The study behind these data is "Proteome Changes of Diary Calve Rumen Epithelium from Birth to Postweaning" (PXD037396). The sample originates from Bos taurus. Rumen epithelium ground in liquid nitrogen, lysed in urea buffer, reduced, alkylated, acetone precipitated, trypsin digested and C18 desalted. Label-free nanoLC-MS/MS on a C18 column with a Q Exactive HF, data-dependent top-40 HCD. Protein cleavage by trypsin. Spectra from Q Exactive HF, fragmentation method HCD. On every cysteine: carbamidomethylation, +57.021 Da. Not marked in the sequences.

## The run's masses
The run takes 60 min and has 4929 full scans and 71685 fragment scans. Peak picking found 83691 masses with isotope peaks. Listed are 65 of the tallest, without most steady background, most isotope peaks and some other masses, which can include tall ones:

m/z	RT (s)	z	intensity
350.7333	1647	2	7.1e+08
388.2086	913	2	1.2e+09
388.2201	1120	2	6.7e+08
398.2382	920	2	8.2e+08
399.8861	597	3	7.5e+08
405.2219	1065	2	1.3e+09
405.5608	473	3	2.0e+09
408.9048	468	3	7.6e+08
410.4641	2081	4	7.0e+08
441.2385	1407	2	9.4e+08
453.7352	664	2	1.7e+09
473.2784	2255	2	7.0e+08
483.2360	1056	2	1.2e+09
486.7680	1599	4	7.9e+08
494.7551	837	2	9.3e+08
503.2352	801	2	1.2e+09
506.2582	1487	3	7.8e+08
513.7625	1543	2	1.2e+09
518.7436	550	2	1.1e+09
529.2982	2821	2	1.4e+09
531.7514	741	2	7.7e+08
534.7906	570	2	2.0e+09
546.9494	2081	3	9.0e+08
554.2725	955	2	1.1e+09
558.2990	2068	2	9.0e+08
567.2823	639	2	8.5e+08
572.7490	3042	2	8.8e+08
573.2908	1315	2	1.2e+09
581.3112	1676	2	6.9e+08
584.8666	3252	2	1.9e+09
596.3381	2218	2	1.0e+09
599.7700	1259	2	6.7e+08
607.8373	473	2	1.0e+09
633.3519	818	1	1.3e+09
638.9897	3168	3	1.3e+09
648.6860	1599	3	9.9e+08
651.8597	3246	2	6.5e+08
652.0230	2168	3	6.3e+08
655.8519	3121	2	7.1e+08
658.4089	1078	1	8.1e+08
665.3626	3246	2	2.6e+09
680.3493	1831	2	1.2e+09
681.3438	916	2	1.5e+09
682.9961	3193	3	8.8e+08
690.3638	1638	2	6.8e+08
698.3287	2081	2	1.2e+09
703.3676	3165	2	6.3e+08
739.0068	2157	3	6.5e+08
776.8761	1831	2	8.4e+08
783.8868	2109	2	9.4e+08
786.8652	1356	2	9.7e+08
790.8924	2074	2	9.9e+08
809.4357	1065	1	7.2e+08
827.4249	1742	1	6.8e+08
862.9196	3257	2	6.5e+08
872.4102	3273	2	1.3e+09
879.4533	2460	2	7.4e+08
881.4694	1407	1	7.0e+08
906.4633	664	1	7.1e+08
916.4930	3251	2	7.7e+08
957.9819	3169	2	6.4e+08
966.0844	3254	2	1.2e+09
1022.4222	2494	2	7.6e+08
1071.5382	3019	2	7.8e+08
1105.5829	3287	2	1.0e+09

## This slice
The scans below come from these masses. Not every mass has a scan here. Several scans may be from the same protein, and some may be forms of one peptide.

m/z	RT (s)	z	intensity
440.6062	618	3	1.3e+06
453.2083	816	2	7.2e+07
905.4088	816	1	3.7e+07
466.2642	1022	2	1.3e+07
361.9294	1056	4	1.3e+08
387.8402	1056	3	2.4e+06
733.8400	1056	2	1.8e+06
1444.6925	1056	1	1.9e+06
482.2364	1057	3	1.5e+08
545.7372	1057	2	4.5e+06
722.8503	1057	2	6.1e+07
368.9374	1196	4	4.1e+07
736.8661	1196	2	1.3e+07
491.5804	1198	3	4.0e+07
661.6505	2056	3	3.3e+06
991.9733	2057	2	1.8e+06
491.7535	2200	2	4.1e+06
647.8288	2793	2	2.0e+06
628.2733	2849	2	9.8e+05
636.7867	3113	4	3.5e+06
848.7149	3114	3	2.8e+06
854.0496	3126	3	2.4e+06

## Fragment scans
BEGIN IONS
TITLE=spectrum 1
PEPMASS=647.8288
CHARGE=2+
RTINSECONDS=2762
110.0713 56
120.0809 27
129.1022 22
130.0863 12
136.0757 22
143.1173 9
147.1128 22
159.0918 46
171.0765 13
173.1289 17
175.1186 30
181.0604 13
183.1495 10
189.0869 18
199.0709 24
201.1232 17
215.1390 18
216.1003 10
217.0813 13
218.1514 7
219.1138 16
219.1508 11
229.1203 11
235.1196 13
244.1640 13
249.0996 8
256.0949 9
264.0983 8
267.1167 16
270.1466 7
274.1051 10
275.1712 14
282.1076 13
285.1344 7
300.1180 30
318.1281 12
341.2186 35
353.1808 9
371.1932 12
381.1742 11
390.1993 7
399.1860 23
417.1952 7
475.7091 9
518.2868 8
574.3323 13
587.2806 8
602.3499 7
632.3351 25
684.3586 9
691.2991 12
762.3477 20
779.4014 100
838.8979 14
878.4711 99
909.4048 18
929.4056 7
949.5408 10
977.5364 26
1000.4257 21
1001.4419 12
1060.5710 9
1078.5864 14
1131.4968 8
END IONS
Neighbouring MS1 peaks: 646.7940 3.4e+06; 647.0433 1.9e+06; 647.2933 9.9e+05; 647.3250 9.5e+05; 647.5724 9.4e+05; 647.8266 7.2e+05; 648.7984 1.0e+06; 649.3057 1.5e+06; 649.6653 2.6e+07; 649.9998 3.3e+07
Ion assignments: y1 +R 175.12 | y4 +TLE 518.29 | y5 +N 632.34 | y6 +F 779.40 | y6++ 390.20 | y7 +V 878.47 | y8 +V 977.54 | y9 +T 1078.59 | b2 +ES 217.08 | b3 +T 318.13 | b4 +V 417.20 | y9-H2O 1060.57 | b2-H2O 199.07 | b3-H2O 300.12 | b4-H2O 399.19 | a2 189.09 | int. TV-CO 173.13 | int. TV 201.12 | int. TL 215.14 | Imm-F 120.08
Potential peptides:
1. ESTVVFNTLER: high

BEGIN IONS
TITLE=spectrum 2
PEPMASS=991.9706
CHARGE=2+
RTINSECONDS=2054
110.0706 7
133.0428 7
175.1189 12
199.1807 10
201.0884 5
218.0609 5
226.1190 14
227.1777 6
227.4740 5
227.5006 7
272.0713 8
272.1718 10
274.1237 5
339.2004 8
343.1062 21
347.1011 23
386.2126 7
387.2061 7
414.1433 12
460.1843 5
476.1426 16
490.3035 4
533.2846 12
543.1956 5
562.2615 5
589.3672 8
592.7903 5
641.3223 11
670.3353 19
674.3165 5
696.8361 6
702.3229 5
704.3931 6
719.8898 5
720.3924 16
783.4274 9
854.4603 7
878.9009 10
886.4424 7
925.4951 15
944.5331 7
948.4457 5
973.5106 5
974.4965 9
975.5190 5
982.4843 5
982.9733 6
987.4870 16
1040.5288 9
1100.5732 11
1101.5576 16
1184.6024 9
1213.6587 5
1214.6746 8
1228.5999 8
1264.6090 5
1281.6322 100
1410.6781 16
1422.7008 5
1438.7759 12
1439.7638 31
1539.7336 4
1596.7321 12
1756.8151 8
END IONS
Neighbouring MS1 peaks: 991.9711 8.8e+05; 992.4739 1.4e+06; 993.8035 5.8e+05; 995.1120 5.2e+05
Ion assignments: y1 +R 175.12 | y2 +P 272.17 | y3 +N 386.21 | y4 +F 533.28 | y5 +H 670.34 | y6 +L 783.43 | y7 +A 854.46 | y8 +A 925.50 | y9 +D 1040.53 | y11 +GS 1184.60 | y11++ 592.79 | y12 +P 1281.63 | y12++ 641.32 | y13 +E 1410.68 | y14 +E 1539.73 | y15 +G 1596.73 | y16++ +C 878.90 | b2 +LL 227.18 | b3 +C 387.21 | b6 +GEE 702.32 | y12-NH3 1264.61 | y13-H2O++ 696.84 | a2 199.18 | a6 674.32 | p-H2O++ 982.97 | int. CG 218.06 | int. LC 274.12 | int. CGE 347.10 | int. LCGE 460.18 | int. CGEE 476.14 | Imm-H 110.07 | Imm-C(cam) 133.04
Potential peptides:
1. LLCGEEPGSDAALHFNPR: very high

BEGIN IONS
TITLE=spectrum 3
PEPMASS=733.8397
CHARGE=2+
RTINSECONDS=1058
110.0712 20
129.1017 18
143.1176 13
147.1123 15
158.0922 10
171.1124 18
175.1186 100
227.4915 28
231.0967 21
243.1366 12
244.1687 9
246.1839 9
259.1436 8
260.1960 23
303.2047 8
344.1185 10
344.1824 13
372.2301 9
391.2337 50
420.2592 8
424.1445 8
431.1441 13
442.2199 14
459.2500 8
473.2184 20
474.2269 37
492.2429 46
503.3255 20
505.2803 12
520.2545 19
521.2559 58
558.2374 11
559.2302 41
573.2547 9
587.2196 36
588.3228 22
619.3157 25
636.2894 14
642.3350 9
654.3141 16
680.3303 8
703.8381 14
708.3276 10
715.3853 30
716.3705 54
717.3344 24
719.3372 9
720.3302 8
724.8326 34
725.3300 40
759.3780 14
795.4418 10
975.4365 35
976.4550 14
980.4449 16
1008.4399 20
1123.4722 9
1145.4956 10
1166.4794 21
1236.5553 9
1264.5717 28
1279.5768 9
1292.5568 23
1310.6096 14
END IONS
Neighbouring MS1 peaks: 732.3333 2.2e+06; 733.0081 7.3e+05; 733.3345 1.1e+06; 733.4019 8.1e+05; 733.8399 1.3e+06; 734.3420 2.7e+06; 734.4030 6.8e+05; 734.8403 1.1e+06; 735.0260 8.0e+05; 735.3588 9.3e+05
Ion assignments: y1 +R 175.12 | y3 +HF 459.25 | y5 +YH 759.38 | y7 +SE 975.44 | b2 +AV 171.11 | b5 +IAD(na) 492.24 | b7 +SE 708.33 | b9 +YH 1008.44 | b10 +H 1145.50 | b10++ 573.25 | b11 +F 1292.56 | y1-NH3 158.09 | y3-NH3 442.22 | y9-NH3 1166.48 | b5-H2O 474.23 | a2 143.12 | a9 980.44 | a11 1264.57 | p-H2O++ 724.83 | p-NH3++ 725.33 | Imm-H 110.07
Potential peptides:
1. AVIADSEYHHFR, carrying a sodium ion in place of a proton (+21.982 Da) at an undetermined site: high

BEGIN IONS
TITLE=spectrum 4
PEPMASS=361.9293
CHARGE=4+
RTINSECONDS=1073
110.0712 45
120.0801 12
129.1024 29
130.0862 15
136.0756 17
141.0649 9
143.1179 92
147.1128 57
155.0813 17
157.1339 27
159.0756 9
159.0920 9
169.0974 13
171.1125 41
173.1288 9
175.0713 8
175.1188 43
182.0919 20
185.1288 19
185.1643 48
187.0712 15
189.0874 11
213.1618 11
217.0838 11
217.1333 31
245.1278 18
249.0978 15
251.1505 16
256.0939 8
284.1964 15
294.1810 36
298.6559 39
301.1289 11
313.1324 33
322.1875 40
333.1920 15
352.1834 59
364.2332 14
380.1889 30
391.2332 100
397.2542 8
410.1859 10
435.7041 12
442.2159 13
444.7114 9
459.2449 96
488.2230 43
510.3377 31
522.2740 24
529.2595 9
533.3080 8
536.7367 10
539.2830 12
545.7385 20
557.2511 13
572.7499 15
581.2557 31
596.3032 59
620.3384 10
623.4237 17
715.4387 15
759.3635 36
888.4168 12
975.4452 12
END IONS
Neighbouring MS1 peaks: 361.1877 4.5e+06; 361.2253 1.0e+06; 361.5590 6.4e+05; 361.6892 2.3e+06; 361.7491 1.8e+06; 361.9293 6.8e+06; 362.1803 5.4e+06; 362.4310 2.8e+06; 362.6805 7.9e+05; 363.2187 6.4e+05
Relative to scan 3, the neutral mass is about 21.98 Da lighter. Shared peaks include scan 3's b2, y1, y3, y5 and y7.
Ion assignments: y1 +R 175.12 | y2 +F 322.19 | y3 +H 459.24 | y4 +H 596.30 | y4++ 298.66 | y5 +Y 759.36 | y5++ 380.19 | y6 +E 888.42 | y6++ 444.71 | y7 +S 975.45 | y7++ 488.22 | y8++ +D 545.74 | y9++ +A 581.26 | b2 +AV 171.11 | b3 +I 284.20 | y3-NH3 442.22 | y6-H2O++ 435.70 | y8-H2O++ 536.74 | y9-NH3++ 572.75 | b6-H2O 539.28 | a2 143.12 | int. IA-CO 157.13 | int. AD-CO 159.08 | int. IA 185.13 | int. AD 187.07 | int. SE-CO 189.09 | int. SE 217.08 | int. YH 301.13 | Imm-H 110.07 | Imm-F 120.08 | Imm-Y 136.08
Potential peptides:
1. AVIADSEYHHFR: very high

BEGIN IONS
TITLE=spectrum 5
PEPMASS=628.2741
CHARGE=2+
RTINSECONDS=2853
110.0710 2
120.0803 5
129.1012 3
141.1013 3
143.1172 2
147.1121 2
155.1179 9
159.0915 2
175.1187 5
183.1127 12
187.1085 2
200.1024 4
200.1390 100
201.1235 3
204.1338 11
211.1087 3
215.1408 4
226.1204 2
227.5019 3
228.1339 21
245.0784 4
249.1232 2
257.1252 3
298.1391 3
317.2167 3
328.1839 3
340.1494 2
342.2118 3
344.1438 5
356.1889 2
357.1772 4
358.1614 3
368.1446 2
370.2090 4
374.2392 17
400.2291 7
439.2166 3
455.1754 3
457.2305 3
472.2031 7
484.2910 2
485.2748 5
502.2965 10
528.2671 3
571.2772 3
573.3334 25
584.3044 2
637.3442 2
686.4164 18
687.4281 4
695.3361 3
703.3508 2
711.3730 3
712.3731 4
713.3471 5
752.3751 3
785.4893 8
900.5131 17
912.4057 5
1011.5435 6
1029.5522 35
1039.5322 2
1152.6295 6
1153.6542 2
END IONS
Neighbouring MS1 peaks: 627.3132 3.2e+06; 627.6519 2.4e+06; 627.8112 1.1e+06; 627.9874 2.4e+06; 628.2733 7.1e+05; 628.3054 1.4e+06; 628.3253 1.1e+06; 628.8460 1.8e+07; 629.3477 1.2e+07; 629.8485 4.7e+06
Ion assignments: y1 +R 175.12 | y4 +YWI 637.34 | y5 +D 752.38 | y6 +C 912.41 | b3 +DDL 344.14 | Imm-W 159.09
Potential peptides:
1. DDLCDYWIR: high
Probable co-eluting peptide: NIEDVIAQGIGK (2+, m/z 628.84): y1 147.11 | y2 204.13 | b2 228.13 | y3 317.22 | b3 357.18 | y4 374.24 | b4 472.20 | y5 502.30 | y6 573.33 | y7 686.42 | y8 785.49 | y9 900.51 | y10 1029.55

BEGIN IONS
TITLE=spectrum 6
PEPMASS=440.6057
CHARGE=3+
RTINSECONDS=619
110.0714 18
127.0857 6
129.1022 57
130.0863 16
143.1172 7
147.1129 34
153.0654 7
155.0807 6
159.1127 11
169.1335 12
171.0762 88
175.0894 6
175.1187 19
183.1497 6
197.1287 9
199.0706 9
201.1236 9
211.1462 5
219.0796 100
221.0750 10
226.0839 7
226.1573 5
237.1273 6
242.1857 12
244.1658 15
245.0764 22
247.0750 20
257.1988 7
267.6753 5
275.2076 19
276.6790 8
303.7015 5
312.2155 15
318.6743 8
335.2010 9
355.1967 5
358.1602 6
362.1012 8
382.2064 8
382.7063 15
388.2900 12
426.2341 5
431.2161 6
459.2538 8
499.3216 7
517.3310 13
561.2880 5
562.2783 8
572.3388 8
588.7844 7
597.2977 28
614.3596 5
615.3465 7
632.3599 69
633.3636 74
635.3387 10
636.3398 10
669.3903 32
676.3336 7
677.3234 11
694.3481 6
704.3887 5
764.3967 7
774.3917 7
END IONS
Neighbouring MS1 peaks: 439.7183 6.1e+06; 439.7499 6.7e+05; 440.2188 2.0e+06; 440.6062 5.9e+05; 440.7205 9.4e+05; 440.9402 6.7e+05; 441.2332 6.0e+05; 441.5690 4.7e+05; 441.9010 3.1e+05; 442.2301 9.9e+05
Ion assignments: y1 +K 147.11 | y2 +P 244.17 | y4 +SQ 459.25 | y5 +L 572.34 | y6 +P 669.39 | y6++ 335.20 | b2 +KK 257.20 | b2++ 129.10 | b5++ +PTP 276.68 | y1-NH3 130.09 | y2-H2O 226.16 | y3-NH3 355.20 | b5-H2O++ 267.68 | int. PLSQ 426.23
Potential peptides:
1. KKPTPVPLSQPK: very high
Probable co-eluting peptide: DMDELKK (2+, m/z 439.72): b2 247.08 | y2 275.21 | b3 362.10 | y3 388.29 | y4 517.33 | y5 632.36

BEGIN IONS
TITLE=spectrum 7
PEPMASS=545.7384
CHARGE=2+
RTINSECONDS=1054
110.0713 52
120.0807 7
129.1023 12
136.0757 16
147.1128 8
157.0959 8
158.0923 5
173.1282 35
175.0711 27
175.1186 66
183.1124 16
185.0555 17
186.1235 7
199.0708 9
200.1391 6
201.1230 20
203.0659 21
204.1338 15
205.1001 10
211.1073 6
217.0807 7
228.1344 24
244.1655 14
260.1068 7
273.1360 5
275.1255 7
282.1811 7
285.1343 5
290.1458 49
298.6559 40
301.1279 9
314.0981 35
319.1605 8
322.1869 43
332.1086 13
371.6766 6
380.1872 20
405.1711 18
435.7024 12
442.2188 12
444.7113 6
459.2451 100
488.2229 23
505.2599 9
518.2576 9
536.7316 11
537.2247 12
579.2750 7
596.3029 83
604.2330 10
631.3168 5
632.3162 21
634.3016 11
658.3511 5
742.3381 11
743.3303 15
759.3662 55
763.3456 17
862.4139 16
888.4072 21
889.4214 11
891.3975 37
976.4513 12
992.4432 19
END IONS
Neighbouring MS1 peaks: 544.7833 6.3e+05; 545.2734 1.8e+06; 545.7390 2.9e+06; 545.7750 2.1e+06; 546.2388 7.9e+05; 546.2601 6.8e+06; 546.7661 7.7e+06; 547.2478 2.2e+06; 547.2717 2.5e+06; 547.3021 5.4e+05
Relative to scan 4, the neutral mass is about 354.23 Da lighter. The two peak together, so the shorter may have broken off the longer in the ion source. Shared peaks include that scan's y3, y4, y4++, y5, y5++, y6, y6++ and y7++.
Ion assignments: y1 +R 175.12 | y2 +F 322.19 | y3 +H 459.25 | y4 +H 596.30 | y4++ 298.66 | y5 +Y 759.37 | y5++ 380.19 | y6 +E 888.41 | y6++ 444.71 | y7++ +S 488.22 | b2 +DS 203.07 | b3 +E 332.11 | y1-NH3 158.09 | y3-NH3 442.22 | y4-NH3 579.28 | y4-NH3++ 290.15 | y5-NH3 742.34 | y5-NH3++ 371.68 | y6-H2O++ 435.70 | b2-H2O 185.06 | b3-H2O 314.10 | a2 175.07 | p-H2O++ 536.73 | p-NH3++ 537.22 | int. SE-H2O 199.07 | int. SE 217.08 | int. YH-CO 273.14 | int. HH 275.13 | int. HF 285.13 | int. YH 301.13 | Imm-H 110.07 | Imm-F 120.08 | Imm-Y 136.08
Potential peptides:
1. DSEYHHFR: very high

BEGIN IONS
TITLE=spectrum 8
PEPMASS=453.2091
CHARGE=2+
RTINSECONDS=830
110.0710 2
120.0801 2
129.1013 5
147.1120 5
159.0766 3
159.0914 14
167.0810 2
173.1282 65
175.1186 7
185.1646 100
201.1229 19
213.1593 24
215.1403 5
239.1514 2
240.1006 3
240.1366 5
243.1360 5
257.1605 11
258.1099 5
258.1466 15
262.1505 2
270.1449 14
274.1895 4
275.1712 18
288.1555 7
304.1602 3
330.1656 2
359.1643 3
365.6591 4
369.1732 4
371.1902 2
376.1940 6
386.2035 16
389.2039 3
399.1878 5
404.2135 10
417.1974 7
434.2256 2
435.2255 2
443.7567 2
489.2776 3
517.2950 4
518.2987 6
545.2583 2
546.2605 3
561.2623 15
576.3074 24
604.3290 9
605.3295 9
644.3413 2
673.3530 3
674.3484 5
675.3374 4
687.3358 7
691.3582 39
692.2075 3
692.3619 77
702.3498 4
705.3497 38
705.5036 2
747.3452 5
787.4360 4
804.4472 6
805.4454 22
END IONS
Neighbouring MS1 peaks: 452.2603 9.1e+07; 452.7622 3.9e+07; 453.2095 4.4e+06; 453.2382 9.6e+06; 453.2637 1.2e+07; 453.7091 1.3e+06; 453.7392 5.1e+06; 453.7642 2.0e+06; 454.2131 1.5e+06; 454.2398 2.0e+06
Ion assignments: y1 +R 175.12 | y2 +E 304.16 | y5 +GAE 561.26 | y6 +W 747.35 | b2 +GT 159.08 | y6-NH3++ 365.66 | Imm-W 159.09
Potential peptides:
1. GTWGAEER: high
Probable co-eluting peptide: VISSIEQK (2+, m/z 452.26): y1 147.11 | b2 213.16 | y2 275.17 | y3 404.21 | y4 517.30 | y5 604.33 | y6 691.36 | y7 804.45

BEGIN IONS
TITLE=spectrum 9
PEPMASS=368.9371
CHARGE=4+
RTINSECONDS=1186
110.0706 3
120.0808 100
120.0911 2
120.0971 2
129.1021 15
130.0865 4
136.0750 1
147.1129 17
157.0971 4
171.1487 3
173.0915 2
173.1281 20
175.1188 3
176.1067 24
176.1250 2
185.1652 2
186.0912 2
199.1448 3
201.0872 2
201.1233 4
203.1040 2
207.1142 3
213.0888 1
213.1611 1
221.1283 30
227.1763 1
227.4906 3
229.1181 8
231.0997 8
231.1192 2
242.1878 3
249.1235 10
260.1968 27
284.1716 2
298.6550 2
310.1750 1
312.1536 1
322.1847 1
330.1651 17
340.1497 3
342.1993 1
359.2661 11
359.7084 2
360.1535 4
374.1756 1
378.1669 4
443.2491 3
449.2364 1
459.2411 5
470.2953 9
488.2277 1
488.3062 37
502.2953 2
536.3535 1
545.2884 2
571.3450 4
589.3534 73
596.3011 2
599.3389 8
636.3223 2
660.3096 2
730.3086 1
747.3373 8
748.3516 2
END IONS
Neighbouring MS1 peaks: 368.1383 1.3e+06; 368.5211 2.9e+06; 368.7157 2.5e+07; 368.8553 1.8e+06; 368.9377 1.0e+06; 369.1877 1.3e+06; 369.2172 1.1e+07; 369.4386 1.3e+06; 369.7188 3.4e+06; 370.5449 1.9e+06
Against scan 7, this peptide measures about 382.26 Da heavier. Recurring here: scan 7's y1, y2, y3, y4, y4++ and y7++.
Ion assignments: y1 +R 175.12 | y2 +F 322.18 | y3 +H 459.24 | y4 +H 596.30 | y4++ 298.66 | y7++ +SEY 488.23 | b2 +VV 199.14 | a2 171.15 | Imm-H 110.07 | Imm-F 120.08 | Imm-Y 136.08
Potential peptides:
1. VVIADSEYHHFR: very high

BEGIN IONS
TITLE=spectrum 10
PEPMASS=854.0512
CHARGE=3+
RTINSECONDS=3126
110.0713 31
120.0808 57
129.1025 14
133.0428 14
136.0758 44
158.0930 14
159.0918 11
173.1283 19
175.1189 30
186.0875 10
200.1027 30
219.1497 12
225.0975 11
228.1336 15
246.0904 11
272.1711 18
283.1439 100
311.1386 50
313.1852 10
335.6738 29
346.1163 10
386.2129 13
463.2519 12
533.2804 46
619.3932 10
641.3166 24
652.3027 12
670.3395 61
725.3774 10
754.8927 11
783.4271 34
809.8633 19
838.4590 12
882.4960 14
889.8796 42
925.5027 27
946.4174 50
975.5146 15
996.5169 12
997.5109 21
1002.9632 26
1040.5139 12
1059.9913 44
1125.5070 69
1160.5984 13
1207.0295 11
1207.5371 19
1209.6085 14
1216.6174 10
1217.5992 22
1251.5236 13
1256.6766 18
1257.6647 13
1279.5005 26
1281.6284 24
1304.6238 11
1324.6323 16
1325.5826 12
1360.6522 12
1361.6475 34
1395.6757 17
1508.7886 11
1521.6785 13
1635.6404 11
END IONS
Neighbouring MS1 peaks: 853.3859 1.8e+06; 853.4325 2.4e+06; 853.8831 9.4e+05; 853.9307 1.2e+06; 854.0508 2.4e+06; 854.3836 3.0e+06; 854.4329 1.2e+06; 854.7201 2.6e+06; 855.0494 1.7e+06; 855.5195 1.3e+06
Compared with scan 2, this peptide measures about 577.21 Da heavier. Shared peaks include scan 2's y3, y4, y5, y6, y8, y9, y12 and y12++. Shifted by that mass: that scan's b6 to 1279.50 (b10 here).
Ion assignments: y1 +R 175.12 | y2 +P 272.17 | y3 +N 386.21 | y4 +F 533.28 | y5 +H 670.34 | y5++ 335.67 | y6 +L 783.43 | y8 +AA 925.50 | y8++ 463.25 | y9 +D 1040.51 | y12 +PGS 1281.63 | y12++ 641.32 | y15++ +GE(na)E 809.86 | y16++ +C 889.88 | y17++ +L 946.42 | y18++ +L 1002.96 | y19++ +N 1059.99 | y20++ +M 1125.51 | y21++ +Y 1207.03 | b2 +FY 311.14 | b10 1279.50 | b14 1635.64 | y1-NH3 158.09 | a2 283.14 | int. NL 228.13 | int. MN 246.09 | Imm-H 110.07 | Imm-F 120.08 | Imm-C(cam) 133.04 | Imm-Y 136.08 | y21++ 13C 1207.54
Potential peptides:
1. FYMNLLCGEEPGSDAALHFNPR with a sodium ion in place of a proton (+21.982 Da) (unlocalised): high

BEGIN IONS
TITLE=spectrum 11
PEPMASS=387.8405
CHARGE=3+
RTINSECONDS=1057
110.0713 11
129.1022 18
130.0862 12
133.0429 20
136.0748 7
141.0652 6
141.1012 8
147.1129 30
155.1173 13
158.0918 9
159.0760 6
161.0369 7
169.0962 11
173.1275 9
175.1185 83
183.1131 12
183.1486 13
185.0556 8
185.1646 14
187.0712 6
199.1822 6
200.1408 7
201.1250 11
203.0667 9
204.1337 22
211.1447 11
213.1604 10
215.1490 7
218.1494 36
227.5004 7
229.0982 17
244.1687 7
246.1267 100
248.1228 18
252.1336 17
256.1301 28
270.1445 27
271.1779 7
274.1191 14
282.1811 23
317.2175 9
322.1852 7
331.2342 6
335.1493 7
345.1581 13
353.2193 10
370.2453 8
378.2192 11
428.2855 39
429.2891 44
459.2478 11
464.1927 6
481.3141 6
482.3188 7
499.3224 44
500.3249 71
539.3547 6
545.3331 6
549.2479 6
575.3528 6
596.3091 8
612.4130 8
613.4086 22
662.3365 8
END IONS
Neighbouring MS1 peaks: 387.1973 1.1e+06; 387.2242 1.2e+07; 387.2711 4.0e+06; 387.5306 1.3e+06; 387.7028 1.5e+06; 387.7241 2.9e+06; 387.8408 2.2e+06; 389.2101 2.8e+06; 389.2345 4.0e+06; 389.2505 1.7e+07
Compared with scan 7, the neutral mass is about 71.04 Da heavier. The two peak together, so the shorter may have broken off the longer in the ion source. Shared peaks include that scan's y1, y2, y3 and y4.
Ion assignments: y1 +R 175.12 | y2 +F 322.19 | y3 +H 459.25 | y4 +H 596.31 | b2 +AD 187.07 | y1-NH3 158.09 | a2 159.08 | Imm-H 110.07 | Imm-Y 136.07
Potential peptides:
1. ADSEYHHFR: low

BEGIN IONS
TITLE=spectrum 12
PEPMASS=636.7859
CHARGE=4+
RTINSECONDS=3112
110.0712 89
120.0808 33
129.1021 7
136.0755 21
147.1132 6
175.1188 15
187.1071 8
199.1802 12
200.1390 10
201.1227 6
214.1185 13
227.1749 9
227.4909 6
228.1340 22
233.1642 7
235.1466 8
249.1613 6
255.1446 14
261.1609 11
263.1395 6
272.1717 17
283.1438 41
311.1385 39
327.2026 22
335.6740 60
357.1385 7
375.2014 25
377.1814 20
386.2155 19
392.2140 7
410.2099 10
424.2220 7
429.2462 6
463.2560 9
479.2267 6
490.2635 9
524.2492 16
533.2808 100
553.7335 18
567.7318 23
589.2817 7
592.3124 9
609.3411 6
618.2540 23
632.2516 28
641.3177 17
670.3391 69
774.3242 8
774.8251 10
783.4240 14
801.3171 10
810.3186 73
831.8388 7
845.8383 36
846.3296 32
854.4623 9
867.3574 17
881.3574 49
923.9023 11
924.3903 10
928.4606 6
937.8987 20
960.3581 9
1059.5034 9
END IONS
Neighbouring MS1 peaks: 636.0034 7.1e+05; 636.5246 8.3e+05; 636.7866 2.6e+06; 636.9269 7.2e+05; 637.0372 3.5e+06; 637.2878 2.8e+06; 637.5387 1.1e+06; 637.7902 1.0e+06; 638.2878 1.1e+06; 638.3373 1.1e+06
Compared with scan 2, this peptide measures about 561.19 Da heavier. Recurring here: scan 2's y1, y2, y3, y4, y5, y6, y7 and y12++.
Ion assignments: y1 +R 175.12 | y2 +P 272.17 | y3 +N 386.22 | y4 +F 533.28 | y5 +H 670.34 | y5++ 335.67 | y6 +L 783.42 | y6++ 392.21 | y7 +A 854.46 | y8++ +A 463.26 | y12++ 641.32 | b2 +FY 311.14 | b3 +V 410.21 | b4 +N 524.25 | y2-NH3 255.14 | a2 283.14 | int. LL-CO 199.18 | int. NL-CO 200.14 | int. VN 214.12 | int. LL 227.17 | int. NL 228.13 | int. YV 263.14 | int. VNL 327.20 | int. PGSD 357.14 | int. YVN 377.18 | int. YVNL 490.26 | Imm-H 110.07 | Imm-F 120.08 | Imm-Y 136.08
Potential peptides:
1. FYVNLLCGEEPGSDAALHFNPR plus a calcium ion in place of two protons (+37.947 Da), site not determined: high

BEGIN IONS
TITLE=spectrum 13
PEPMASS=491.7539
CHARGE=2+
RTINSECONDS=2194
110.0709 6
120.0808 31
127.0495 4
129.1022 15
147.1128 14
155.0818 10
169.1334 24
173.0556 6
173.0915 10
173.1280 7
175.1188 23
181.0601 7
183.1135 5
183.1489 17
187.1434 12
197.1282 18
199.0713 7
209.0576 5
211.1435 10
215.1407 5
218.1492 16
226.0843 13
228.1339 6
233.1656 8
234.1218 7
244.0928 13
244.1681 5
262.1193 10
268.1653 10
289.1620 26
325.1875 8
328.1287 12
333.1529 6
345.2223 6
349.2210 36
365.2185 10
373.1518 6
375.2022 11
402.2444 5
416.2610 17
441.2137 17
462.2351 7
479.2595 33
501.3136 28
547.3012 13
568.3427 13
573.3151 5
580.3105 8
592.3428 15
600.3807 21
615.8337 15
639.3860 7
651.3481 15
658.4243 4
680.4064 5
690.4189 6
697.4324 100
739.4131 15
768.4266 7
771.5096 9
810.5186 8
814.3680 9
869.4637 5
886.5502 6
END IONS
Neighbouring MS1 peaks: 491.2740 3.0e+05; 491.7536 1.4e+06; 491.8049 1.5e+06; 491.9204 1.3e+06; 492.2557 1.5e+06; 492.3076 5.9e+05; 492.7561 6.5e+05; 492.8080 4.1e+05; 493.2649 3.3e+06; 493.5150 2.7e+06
Ion assignments: y1 +K 147.11 | y2 +A 218.15 | y3 +F 365.22 | y4 +N 479.26 | y5 +I 592.34 | y6 +F 739.41 | b2 +EN 244.09 | y1-H2O 129.10 | y4-NH3 462.24 | b2-H2O 226.08 | b3-H2O 373.15 | int. NFA 333.15 | int. NFI 375.20 | Imm-F 120.08
Potential peptides:
1. ENFINFAK: very high
Probable co-eluting peptide: ATLPVVNLR (2+, m/z 491.81): b2 173.09 | y1 175.12 | y3 402.24 | y4 501.31 | y5 600.38 | y6 697.43 | y7 810.52

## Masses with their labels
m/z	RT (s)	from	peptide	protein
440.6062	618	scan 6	KKPTPVPLSQPK	SEC63
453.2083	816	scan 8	GTWGAEER	LGALS7
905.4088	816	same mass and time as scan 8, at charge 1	GTWGAEER	LGALS7
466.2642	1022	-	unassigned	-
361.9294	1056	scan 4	AVIADSEYHHFR	LGALS7
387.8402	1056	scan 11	ADSEYHHFR (uncertain)	LGALS7, if the peptide is right
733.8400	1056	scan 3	AVIADSEYHHFR with a sodium ion in place of a proton (+21.982 Da); the site is not settled	LGALS7
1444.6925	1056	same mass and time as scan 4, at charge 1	AVIADSEYHHFR	LGALS7
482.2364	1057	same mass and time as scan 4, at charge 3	AVIADSEYHHFR	LGALS7
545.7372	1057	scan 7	DSEYHHFR	LGALS7
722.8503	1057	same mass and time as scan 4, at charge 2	AVIADSEYHHFR	LGALS7
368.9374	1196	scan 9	VVIADSEYHHFR	a variant or close relative of LGALS7
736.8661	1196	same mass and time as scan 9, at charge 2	VVIADSEYHHFR	a variant or close relative of LGALS7
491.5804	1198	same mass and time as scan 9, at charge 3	VVIADSEYHHFR	a variant or close relative of LGALS7
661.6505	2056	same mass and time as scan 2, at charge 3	LLCGEEPGSDAALHFNPR	LGALS7
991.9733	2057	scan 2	LLCGEEPGSDAALHFNPR	LGALS7
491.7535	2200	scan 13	ENFINFAK	LCN2
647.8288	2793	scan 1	ESTVVFNTLER	LGALS7
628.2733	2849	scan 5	DDLCDYWIR	LCN2
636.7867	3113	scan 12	FYVNLLCGEEPGSDAALHFNPR, carrying a calcium ion in place of two protons (+37.947 Da) at an undetermined site	LGALS7
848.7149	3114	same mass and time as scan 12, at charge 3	FYVNLLCGEEPGSDAALHFNPR, carrying a calcium ion in place of two protons (+37.947 Da) at an undetermined site	LGALS7
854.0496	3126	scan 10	FYMNLLCGEEPGSDAALHFNPR, carrying a sodium ion in place of a proton (+21.982 Da) at an undetermined site	a variant or close relative of LGALS7

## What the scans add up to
- Scans 1, 2, 3, 4, 7, 8, 9, 10 and 12: 8 peptides of Galectin (LGALS7, A0A3Q1MTP5) or of its close relatives. Scan 11 may belong here too.
- Scans 5 and 13: 2 peptides of Lipocalin 2 (LCN2, E1B6Z6). These scans cover residues 110-118 and 187-194 of its 216 residues.